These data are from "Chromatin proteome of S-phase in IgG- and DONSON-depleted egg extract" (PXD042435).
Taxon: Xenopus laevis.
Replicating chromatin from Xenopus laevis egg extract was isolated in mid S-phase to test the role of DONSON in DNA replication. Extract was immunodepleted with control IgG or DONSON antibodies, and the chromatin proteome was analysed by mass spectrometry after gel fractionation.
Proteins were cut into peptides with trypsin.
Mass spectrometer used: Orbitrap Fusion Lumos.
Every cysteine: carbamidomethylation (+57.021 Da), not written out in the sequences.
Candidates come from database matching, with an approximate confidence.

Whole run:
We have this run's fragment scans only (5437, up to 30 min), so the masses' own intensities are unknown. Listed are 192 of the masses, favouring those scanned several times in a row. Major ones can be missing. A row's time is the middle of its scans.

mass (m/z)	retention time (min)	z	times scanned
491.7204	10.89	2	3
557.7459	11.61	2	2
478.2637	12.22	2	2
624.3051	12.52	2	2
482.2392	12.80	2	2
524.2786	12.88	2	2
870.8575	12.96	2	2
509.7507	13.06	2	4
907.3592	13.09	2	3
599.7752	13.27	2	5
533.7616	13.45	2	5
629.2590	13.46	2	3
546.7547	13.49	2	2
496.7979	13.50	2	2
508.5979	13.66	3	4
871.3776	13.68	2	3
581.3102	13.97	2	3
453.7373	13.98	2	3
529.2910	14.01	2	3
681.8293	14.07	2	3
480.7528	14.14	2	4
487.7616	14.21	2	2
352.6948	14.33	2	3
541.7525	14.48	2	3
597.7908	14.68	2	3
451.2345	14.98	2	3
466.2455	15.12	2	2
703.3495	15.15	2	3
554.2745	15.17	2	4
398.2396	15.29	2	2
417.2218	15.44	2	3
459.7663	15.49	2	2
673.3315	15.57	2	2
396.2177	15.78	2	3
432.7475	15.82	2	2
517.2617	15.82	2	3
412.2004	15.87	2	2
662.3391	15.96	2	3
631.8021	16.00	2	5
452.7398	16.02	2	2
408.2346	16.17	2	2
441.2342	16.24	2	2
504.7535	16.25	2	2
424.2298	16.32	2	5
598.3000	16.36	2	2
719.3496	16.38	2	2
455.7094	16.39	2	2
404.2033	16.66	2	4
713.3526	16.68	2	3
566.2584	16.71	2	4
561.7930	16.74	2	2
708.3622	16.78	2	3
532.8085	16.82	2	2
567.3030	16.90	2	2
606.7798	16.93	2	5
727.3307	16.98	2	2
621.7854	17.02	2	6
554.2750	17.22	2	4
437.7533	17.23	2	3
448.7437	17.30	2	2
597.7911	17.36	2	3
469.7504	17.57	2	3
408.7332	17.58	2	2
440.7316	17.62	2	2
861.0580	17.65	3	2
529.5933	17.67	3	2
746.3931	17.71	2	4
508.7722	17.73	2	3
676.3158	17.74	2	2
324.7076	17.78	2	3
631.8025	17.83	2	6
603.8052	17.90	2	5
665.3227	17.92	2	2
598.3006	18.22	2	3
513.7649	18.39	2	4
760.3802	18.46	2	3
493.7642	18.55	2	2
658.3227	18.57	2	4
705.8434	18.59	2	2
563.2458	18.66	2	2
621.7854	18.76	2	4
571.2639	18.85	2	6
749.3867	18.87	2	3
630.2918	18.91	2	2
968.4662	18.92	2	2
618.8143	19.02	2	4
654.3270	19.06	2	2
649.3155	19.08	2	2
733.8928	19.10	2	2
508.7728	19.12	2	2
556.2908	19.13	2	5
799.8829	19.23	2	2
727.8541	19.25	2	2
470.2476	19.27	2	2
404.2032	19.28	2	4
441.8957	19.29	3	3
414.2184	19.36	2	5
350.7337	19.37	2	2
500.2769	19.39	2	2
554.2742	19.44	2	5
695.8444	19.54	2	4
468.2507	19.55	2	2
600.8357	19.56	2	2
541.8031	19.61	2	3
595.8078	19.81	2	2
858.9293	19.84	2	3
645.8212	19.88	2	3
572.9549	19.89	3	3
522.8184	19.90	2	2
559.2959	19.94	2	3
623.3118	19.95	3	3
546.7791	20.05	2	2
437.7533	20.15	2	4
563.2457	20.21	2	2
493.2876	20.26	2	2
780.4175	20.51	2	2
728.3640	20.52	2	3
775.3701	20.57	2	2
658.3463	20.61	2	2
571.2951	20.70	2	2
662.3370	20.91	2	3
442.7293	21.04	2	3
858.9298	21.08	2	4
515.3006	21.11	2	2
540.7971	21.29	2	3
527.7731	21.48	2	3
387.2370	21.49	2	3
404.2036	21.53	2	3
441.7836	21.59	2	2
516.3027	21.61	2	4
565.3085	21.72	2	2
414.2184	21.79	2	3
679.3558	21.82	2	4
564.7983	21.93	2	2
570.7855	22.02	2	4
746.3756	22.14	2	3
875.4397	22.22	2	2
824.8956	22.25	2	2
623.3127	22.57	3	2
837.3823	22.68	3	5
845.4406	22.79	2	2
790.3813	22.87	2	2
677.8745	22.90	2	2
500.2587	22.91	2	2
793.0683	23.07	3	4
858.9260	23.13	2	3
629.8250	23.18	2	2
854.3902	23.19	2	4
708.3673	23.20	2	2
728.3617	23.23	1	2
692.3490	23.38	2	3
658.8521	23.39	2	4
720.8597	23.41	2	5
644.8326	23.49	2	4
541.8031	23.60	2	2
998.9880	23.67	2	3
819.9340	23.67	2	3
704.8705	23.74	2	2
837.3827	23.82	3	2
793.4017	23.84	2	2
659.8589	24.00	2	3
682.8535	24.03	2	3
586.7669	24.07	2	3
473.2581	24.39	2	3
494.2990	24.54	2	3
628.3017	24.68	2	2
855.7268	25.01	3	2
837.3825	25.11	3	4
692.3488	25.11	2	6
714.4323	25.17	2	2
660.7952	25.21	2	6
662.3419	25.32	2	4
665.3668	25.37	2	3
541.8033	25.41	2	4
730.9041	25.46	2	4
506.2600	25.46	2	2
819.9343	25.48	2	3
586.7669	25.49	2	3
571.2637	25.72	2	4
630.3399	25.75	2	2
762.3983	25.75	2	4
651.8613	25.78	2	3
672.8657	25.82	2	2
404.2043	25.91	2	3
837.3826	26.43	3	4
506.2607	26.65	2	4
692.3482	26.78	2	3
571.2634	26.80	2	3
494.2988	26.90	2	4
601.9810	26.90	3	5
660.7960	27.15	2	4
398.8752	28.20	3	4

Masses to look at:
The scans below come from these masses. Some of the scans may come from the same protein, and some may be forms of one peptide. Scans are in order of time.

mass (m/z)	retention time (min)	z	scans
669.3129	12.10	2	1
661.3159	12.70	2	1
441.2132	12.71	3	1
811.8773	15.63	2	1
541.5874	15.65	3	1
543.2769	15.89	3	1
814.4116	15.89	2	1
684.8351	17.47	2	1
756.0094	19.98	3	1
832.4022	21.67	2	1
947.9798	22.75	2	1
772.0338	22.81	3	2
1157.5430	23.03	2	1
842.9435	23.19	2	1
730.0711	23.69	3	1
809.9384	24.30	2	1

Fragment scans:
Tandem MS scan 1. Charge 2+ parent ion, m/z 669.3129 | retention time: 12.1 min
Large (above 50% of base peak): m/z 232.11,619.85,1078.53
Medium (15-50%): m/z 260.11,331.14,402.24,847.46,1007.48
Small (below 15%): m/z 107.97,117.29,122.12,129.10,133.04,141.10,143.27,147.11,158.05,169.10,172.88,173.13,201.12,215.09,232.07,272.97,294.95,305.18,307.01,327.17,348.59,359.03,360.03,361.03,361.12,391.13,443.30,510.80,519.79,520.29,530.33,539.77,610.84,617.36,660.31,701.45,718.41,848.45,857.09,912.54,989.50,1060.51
Best hit: CVACETSKPGTK
Confidence in the match: confident, 99%
From: Nuclear pore complex protein Nup153 (nup153, Q640Z6)
Peak labels: {"129.10": "y1-18", "133.04": "a1", "147.11": "y1", "232.07": "int(AC)", "232.11": "a2", "260.11": "b2", "305.18": "y3", "331.14": "b3", "391.13": "int(CET)", "402.24": "y4", "530.33": "y5", "539.77": "y10^2+", "617.36": "y6", "660.31": "p-18^2+", "718.41": "y7", "847.46": "y8", "1007.48": "y9", "1060.51": "y10-18", "1078.53": "y10"}

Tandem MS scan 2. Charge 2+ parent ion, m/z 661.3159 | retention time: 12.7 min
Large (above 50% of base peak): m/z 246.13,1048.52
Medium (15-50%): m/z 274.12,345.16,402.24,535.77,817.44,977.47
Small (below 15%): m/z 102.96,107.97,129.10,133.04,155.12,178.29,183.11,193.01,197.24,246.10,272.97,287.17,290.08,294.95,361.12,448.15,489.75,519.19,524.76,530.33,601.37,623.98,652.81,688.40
Best hit: CIACESAKPGTK
Confidence in the match: likely, 75%
Close rivals: CLACESAKPGTK - unlikely, 25%
I/L variants: identical fragment masses.
From: Nuclear pore complex protein Nup153 (nup153, Q640Z6)
Peak labels, taking the likeliest candidate: {"129.10": "y1-18", "133.04": "a1", "246.13": "a2", "274.12": "b2", "287.17": "y3-18", "290.08": "int(CE)", "345.16": "b3", "361.12": "int(ACE)", "402.24": "y4", "448.15": "int(ACES)", "524.76": "y10^2+", "530.33": "y5", "601.37": "y6", "652.81": "p-17^2+", "688.40": "y7", "817.44": "y8", "977.47": "y9", "1048.52": "y10"}

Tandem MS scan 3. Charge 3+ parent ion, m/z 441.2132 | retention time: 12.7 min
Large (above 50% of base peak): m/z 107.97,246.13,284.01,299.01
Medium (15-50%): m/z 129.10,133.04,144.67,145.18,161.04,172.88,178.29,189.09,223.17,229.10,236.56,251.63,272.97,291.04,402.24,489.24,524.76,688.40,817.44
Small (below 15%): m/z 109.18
Best hit: CIACESAKPGTK
Confidence in the match: likely, 70%
Close rivals: CLACESAKPGTK - unlikely, 20%
I/L variants: identical fragment masses.
From: Nuclear pore complex protein Nup153 (nup153, Q640Z6)
Peak labels, taking the likeliest candidate: {"129.10": "y1-18", "133.04": "a1", "246.13": "a2", "402.24": "y4", "489.24": "y9^2+", "524.76": "y10^2+", "688.40": "y7", "817.44": "y8"}

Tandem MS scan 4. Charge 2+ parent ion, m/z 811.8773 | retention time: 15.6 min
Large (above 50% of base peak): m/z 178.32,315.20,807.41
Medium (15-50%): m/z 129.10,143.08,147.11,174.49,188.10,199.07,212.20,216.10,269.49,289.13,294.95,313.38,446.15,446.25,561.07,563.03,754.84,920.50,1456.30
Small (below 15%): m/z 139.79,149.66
Best hit: NTDDEQLGFCKPAK
Confidence in the match: confident, 99%
From: Nuclear pore complex protein Nup153 (nup153, Q640Z6)
Peak labels: {"129.10": "y1-18", "147.11": "y1", "188.10": "a2", "199.07": "b2-17", "216.10": "b2", "289.13": "int(CK)", "315.20": "y3", "446.15": "b4", "807.41": "y7", "920.50": "y8"}

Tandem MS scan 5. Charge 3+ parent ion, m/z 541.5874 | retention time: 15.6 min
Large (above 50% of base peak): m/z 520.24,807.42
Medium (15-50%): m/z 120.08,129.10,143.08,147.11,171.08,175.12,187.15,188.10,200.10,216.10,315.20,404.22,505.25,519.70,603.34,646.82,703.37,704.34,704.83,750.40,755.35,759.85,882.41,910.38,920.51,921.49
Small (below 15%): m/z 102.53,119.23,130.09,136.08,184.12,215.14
Same neutral mass as scan 4, at another charge and at about the same time. Shared peaks include scan 4's b2, y1, y3, y7 and y8.
Best hit: NTDDEQLGFCKPAK
Confidence in the match: confident, 99%
From: Nuclear pore complex protein Nup153 (nup153, Q640Z6)
Peak labels: {"120.08": "imm(F)", "129.10": "y1-18", "130.09": "y1-17", "147.11": "y1", "188.10": "a2", "216.10": "b2", "315.20": "y3", "404.22": "y7^2+", "603.34": "y5", "646.82": "y11^2+", "704.34": "y12^2+", "750.40": "y6", "807.42": "y7", "920.51": "y8"}

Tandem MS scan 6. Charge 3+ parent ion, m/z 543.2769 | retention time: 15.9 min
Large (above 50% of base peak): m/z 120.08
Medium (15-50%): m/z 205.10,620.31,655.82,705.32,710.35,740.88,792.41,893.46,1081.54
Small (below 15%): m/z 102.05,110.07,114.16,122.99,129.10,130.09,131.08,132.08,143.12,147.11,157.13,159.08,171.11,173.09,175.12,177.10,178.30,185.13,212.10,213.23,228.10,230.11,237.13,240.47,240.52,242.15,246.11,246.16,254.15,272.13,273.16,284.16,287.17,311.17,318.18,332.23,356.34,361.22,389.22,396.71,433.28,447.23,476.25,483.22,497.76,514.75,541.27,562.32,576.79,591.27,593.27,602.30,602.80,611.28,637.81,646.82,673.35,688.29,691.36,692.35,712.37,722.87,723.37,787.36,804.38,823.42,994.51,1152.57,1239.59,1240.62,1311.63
Best hit: FGLASASTTTEETGKK
Confidence in the match: confident, 99%
From: Nuclear pore complex protein Nup153 (nup153, Q640Z6)
Peak labels: {"102.05": "imm(E)", "120.08": "imm(F)", "129.10": "y1-18", "130.09": "y1-17", "131.08": "int(AS-28)", "143.12": "int(GL-28)", "147.11": "y1", "157.13": "int(LA-28)", "159.08": "int(AS)", "171.11": "int(GL)", "177.10": "a2", "185.13": "int(LA)", "205.10": "b2", "212.10": "int(ASA-18)", "230.11": "int(ASA)", "242.15": "int(GLA)", "246.11": "int(SAS)", "287.17": "int(TGK)", "318.18": "b3", "332.23": "y3", "361.22": "a4", "389.22": "b4", "396.71": "y7^2+", "433.28": "y4", "447.23": "y8^2+", "476.25": "b5", "497.76": "y9^2+", "541.27": "y10^2+", "562.32": "y5", "576.79": "y11^2+", "620.31": "y12^2+", "646.82": "y13-18^2+", "655.82": "y13^2+", "673.35": "y6-18", "691.36": "y6", "712.37": "y14^2+", "740.88": "y15^2+", "792.41": "y7", "893.46": "y8", "994.51": "y9", "1081.54": "y10", "1152.57": "y11"}

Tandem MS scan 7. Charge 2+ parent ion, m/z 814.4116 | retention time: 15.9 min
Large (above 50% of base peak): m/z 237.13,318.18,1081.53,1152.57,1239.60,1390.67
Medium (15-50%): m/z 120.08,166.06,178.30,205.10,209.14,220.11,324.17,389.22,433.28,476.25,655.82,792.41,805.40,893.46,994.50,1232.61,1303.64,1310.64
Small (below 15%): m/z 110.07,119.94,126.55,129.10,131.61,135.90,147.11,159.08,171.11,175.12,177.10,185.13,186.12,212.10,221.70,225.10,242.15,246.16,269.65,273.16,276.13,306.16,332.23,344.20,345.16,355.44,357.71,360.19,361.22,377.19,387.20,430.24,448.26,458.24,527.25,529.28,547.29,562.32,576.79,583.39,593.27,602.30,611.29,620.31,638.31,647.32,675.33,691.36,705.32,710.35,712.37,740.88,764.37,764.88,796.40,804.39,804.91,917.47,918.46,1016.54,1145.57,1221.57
The same neutral mass as scan 6, at another charge and at about the same time. The peaks in common include that scan's y9, y10, y11, y11^2+, y12^2+, y13^2+, y14^2+ and y15^2+.
Best hit: FGLASASTTTEETGKK
Confidence in the match: confident, 99%
From: Nuclear pore complex protein Nup153 (nup153, Q640Z6)
Peak labels: {"120.08": "imm(F)", "129.10": "y1-18", "147.11": "y1", "159.08": "int(AS)", "171.11": "int(GL)", "177.10": "a2", "186.12": "int(GK)", "205.10": "b2", "242.15": "int(GLA)", "318.18": "b3", "332.23": "y3", "361.22": "a4", "389.22": "b4", "433.28": "y4", "448.26": "a5", "458.24": "b5-18", "476.25": "b5", "529.28": "b6-18", "547.29": "b6", "562.32": "y5", "576.79": "y11^2+", "620.31": "y12^2+", "655.82": "y13^2+", "691.36": "y6", "712.37": "y14^2+", "740.88": "y15^2+", "792.41": "y7", "805.40": "p-18^2+", "893.46": "y8", "994.50": "y9", "1081.53": "y10", "1152.57": "y11", "1239.60": "y12", "1310.64": "y13"}
Likely also present: VHSASEVIVNDTEAR, charge 2, m/z 813.91; its peaks: y1 175.12, b2 237.13, y2 246.16, b3 324.17, y6 705.32, b7 710.35, y7 804.39, y8 917.47, y9 1016.54, y10 1145.57, y11 1232.61, y13 1390.67

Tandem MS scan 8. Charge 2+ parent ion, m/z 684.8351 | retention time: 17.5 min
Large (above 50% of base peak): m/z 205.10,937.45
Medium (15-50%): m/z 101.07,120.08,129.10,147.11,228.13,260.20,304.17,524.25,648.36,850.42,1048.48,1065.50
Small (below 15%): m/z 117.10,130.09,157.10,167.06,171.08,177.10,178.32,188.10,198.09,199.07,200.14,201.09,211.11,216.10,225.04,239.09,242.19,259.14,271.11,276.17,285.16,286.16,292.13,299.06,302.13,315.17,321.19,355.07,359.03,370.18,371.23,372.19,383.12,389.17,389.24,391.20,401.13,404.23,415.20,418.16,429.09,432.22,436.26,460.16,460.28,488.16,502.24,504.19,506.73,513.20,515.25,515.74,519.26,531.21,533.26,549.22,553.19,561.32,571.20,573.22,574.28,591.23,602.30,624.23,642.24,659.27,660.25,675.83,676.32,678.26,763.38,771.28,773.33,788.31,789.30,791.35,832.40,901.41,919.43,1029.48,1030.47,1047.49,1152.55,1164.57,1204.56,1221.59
Best hit: FGVQSSDSTAELK
Confidence in the match: confident, 99%
From: Nuclear pore complex protein Nup153 (nup153, Q640Z6)
Peak labels: {"101.07": "imm(Q)", "120.08": "imm(F)", "129.10": "y1-18", "130.09": "y1-17", "147.11": "y1", "157.10": "int(GV)", "177.10": "a2", "188.10": "int(QS-28)", "198.09": "int(QS-18)", "200.14": "int(VQ-28)", "201.09": "int(AE)", "205.10": "b2", "216.10": "int(QS)", "228.13": "int(VQ)", "242.19": "y2-18", "260.20": "y2", "276.17": "a3", "285.16": "int(GVQ)", "286.16": "b3-18", "302.13": "int(TAE)", "304.17": "b3", "315.17": "int(VQS)", "371.23": "y3-18", "372.19": "int(GVQS)", "389.17": "int(STAE)", "389.24": "y3", "404.23": "a4", "415.20": "b4-17", "418.16": "int(QSSD)", "432.22": "b4", "460.28": "y4", "519.26": "b5", "524.25": "y10-18^2+", "533.26": "y10^2+", "561.32": "y5", "574.28": "y11-17^2+", "602.30": "y12-18^2+", "648.36": "y6", "675.83": "p-18^2+", "676.32": "p-17^2+", "763.38": "y7", "832.40": "y8-18", "850.42": "y8", "919.43": "y9-18", "937.45": "y9", "1047.49": "y10-18", "1048.48": "y10-17", "1065.50": "y10", "1164.57": "y11", "1221.59": "y12"}

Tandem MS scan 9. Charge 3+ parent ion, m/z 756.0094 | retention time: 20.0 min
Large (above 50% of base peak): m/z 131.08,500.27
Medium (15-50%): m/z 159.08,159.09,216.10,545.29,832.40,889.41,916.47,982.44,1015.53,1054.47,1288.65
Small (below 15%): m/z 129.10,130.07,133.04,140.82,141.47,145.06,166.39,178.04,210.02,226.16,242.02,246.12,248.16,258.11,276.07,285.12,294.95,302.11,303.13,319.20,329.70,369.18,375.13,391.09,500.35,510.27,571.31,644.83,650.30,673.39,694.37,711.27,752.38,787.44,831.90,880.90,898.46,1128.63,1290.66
Best hit: SAGSWDCDVCLVENKPEATK
Confidence in the match: confident, 99%
From: Nuclear pore complex protein Nup153 (nup153, Q640Z6)
Peak labels: {"129.10": "y1-18", "131.08": "a2", "133.04": "imm(C(cam))", "145.06": "int(GS)", "159.08": "b2", "159.09": "imm(W)", "216.10": "b3", "226.16": "int(KP)", "248.16": "y2", "276.07": "int(DC)", "285.12": "b4-18", "302.11": "int(WD)", "303.13": "b4", "319.20": "y3", "375.13": "int(CDV)", "391.09": "int(DCD)", "545.29": "y5", "644.83": "y11^2+", "673.39": "y6", "694.37": "y12^2+", "787.44": "y7", "831.90": "y14^2+", "832.40": "y14^2+ 13C", "880.90": "y15-17^2+", "889.41": "y15^2+", "898.46": "y8-18", "916.47": "y8", "982.44": "y16^2+", "1015.53": "y9", "1054.47": "y18^2+", "1128.63": "y10", "1288.65": "y11"}

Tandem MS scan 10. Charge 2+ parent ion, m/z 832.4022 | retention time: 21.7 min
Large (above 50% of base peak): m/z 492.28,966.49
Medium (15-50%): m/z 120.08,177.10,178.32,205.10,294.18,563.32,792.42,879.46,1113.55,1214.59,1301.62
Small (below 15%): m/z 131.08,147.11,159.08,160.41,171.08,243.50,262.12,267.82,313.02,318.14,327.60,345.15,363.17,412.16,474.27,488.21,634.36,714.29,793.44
Best hit: GFGTSTFSSGTAAPTFK
Confidence in the match: confident, 99%
From: Nuclear pore complex protein Nup153 (nup153, Q640Z6)
Peak labels: {"120.08": "imm(F)", "131.08": "int(GT-28)", "147.11": "y1", "159.08": "int(GT)", "177.10": "a2", "205.10": "b2", "262.12": "b3", "294.18": "y2", "345.15": "b4-18", "363.17": "b4", "474.27": "y4-18", "492.28": "y4", "563.32": "y5", "634.36": "y6", "792.42": "y8", "879.46": "y9", "966.49": "y10", "1113.55": "y11", "1214.59": "y12", "1301.62": "y13"}

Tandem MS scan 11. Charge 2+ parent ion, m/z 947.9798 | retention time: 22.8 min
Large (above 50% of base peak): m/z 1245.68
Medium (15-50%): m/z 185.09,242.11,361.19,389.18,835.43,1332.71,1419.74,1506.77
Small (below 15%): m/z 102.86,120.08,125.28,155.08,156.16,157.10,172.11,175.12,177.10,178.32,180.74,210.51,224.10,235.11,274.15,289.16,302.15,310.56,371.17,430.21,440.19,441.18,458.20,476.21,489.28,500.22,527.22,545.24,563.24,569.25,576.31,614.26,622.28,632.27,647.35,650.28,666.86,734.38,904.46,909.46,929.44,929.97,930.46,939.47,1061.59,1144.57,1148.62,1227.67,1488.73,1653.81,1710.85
Best hit: SPGFSSSPSLLTSASSLNR
Confidence in the match: confident, 99%
From: Nuclear pore complex protein Nup153 (nup153, Q640Z6)
Peak labels: {"120.08": "imm(F)", "155.08": "int(PG)", "157.10": "a2", "175.12": "y1", "185.09": "b2", "224.10": "b3-18", "235.11": "int(FS)", "242.11": "b3", "289.16": "y2", "302.15": "int(PGF)", "361.19": "a4", "371.17": "b4-18", "389.18": "b4", "458.20": "b5-18", "476.21": "b5", "489.28": "y4", "545.24": "b6-18", "563.24": "b6", "576.31": "y5", "622.28": "a7", "632.27": "b7-18", "647.35": "y6", "650.28": "b7", "666.86": "y13^2+", "734.38": "y7", "835.43": "y8", "904.46": "y18^2+", "929.44": "b10-18", "939.47": "p-17^2+", "1061.59": "y10", "1148.62": "y11", "1227.67": "y12-18", "1245.68": "y12", "1332.71": "y13", "1419.74": "y14", "1506.77": "y15", "1710.85": "y17"}

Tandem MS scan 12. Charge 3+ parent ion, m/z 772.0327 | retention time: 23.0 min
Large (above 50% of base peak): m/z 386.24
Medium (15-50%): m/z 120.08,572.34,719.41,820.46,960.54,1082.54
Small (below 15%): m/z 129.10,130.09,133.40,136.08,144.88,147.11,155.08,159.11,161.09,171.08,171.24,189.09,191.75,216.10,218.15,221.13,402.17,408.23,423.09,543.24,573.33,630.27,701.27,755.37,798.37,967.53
Best hit: STESNAQSPGSSVDFTFSVPAAK
Confidence in the match: probable, 90%
From: Nuclear pore complex protein Nup153 (nup153, Q640Z6)
Peak labels: {"120.08": "imm(F)", "129.10": "y1-18", "130.09": "y1-17", "147.11": "y1", "155.08": "int(PG)", "161.09": "a2", "171.08": "b2-18", "189.09": "b2", "216.10": "int(QS)", "218.15": "y2", "386.24": "y4", "543.24": "int(PGSSVD)", "572.34": "y6", "701.27": "b7-17", "719.41": "y7", "755.37": "y15^2+", "820.46": "y8", "967.53": "y9", "1082.54": "y10"}

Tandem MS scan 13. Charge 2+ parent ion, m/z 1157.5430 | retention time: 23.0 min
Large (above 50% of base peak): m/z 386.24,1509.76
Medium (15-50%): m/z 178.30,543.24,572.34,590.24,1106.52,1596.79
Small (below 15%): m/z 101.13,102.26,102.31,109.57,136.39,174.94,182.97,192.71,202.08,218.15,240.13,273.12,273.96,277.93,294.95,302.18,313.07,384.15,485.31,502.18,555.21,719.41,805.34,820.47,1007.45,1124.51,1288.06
The same neutral mass as scan 12, at another charge and at about the same time. Shared peaks include that scan's y2, y4, y6 and y7.
Best hit: STESNAQSPGSSVDFTFSVPAAK
Confidence in the match: probable, 90%
From: Nuclear pore complex protein Nup153 (nup153, Q640Z6)
Peak labels: {"202.08": "int(SN)", "218.15": "y2", "273.12": "int(SNA)", "386.24": "y4", "485.31": "y5", "543.24": "int(PGSSVD)", "572.34": "y6", "590.24": "b6", "719.41": "y7", "805.34": "b8", "1509.76": "y15", "1596.79": "y16"}

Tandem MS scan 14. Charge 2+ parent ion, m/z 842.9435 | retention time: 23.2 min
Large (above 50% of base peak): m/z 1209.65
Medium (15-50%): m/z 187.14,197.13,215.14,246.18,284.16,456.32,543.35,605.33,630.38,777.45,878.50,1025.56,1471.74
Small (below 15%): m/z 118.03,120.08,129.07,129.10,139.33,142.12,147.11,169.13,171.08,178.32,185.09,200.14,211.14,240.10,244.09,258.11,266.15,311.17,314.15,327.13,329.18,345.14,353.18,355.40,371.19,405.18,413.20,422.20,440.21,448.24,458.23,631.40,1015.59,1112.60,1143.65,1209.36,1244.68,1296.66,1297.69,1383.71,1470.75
Best hit: LTSSSPSFTFSSPIVK
Confidence in the match: confident, 99%
From: Nuclear pore complex protein Nup153 (nup153, Q640Z6)
Peak labels: {"120.08": "imm(F)", "129.10": "y1-18", "147.11": "y1", "185.09": "int(SP)", "187.14": "a2", "197.13": "b2-18", "211.14": "int(PI)", "215.14": "b2", "246.18": "y2", "284.16": "b3-18", "371.19": "b4-18", "456.32": "y4", "458.23": "b5-18", "543.35": "y5", "605.33": "y11^2+", "630.38": "y6", "777.45": "y7", "878.50": "y8", "1025.56": "y9", "1112.60": "y10", "1209.65": "y11", "1383.71": "y13", "1470.75": "y14", "1471.74": "y14 13C"}

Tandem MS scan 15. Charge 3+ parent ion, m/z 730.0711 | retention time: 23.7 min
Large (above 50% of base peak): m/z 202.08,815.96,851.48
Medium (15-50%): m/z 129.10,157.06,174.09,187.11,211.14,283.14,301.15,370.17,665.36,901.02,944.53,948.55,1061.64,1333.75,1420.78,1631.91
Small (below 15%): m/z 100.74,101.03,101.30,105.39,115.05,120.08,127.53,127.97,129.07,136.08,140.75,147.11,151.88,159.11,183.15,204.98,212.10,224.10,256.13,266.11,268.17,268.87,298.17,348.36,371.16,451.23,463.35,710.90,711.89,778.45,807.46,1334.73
Best hit: NSVSVAPLSSGQLGLLDQFKK
Confidence in the match: confident, 99%
From: Nuclear pore complex protein Nup153 (nup153, Q640Z6)
Peak labels: {"120.08": "imm(F)", "129.10": "y1-18", "147.11": "y1", "159.11": "int(SV-28)", "174.09": "a2", "183.15": "int(PL-28)", "187.11": "int(SV)", "202.08": "b2", "211.14": "int(PL)", "268.17": "int(VAP)", "283.14": "b3-18", "298.17": "int(PLS)", "301.15": "b3", "370.17": "b4-18", "665.36": "y5", "710.90": "y13^2+", "778.45": "y6", "807.46": "y15-17^2+", "815.96": "y15^2+", "851.48": "y16^2+", "901.02": "y17^2+", "944.53": "y18^2+", "948.55": "y8", "1061.64": "y9", "1333.75": "y12", "1420.78": "y13"}

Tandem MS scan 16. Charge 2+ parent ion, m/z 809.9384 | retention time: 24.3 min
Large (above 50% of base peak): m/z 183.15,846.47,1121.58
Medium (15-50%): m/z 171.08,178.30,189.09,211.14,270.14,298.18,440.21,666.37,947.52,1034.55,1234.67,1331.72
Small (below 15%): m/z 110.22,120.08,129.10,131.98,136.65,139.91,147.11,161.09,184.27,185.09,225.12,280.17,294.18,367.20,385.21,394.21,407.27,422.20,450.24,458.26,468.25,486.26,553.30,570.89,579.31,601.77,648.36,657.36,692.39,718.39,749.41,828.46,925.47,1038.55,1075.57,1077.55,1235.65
Best hit: STVPLSSTPGLGDIFK
Confidence in the match: confident, 99%
From: Nuclear pore complex protein Nup153 (nup153, Q640Z6)
Peak labels: {"120.08": "imm(F)", "129.10": "y1-18", "147.11": "y1", "161.09": "a2", "171.08": "b2-18", "183.15": "int(PL-28)", "189.09": "b2", "211.14": "int(PL)", "270.14": "b3-18", "280.17": "int(TVP-18)", "294.18": "y2", "298.18": "int(TVP)", "367.20": "b4-18", "385.21": "b4", "407.27": "y3", "440.21": "int(PGLGD)", "486.26": "int(PLSST)", "553.30": "int(PGLGDI)", "579.31": "y5", "657.36": "y13-18^2+", "666.37": "y13^2+", "692.39": "y6", "749.41": "y7", "828.46": "y8-18", "846.47": "y8", "947.52": "y9", "1034.55": "y10", "1121.58": "y11", "1234.67": "y12", "1331.72": "y13"}

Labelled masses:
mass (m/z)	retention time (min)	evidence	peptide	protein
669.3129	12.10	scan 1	CVACETSKPGTK	nup153
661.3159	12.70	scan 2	CIACESAKPGTK (I or L uncertain)	nup153
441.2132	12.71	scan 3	CIACESAKPGTK (I or L uncertain)	nup153
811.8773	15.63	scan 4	NTDDEQLGFCKPAK	nup153
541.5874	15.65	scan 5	NTDDEQLGFCKPAK	nup153
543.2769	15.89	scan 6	FGLASASTTTEETGKK	nup153
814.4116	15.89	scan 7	FGLASASTTTEETGKK	nup153
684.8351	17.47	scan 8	FGVQSSDSTAELK	nup153
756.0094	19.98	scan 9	SAGSWDCDVCLVENKPEATK	nup153
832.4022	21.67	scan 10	GFGTSTFSSGTAAPTFK	nup153
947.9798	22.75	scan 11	SPGFSSSPSLLTSASSLNR	nup153
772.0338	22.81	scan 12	STESNAQSPGSSVDFTFSVPAAK	nup153
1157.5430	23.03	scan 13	STESNAQSPGSSVDFTFSVPAAK	nup153
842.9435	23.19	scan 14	LTSSSPSFTFSSPIVK	nup153
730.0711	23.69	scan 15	NSVSVAPLSSGQLGLLDQFKK	nup153
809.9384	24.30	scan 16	STVPLSSTPGLGDIFK	nup153

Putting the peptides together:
- Scans 1, 2, 3, 4, 5, 6, 7, 8, 9, 10, 11, 12, 13, 14, 15 and 16: 12 peptides of Nuclear pore complex protein Nup153 (nup153, Q640Z6). These scans cover residues 517-555, 584-597, 610-628, 703-718, 862-873, 885-937, 942-971 and 988-1003 of its 1605 residues.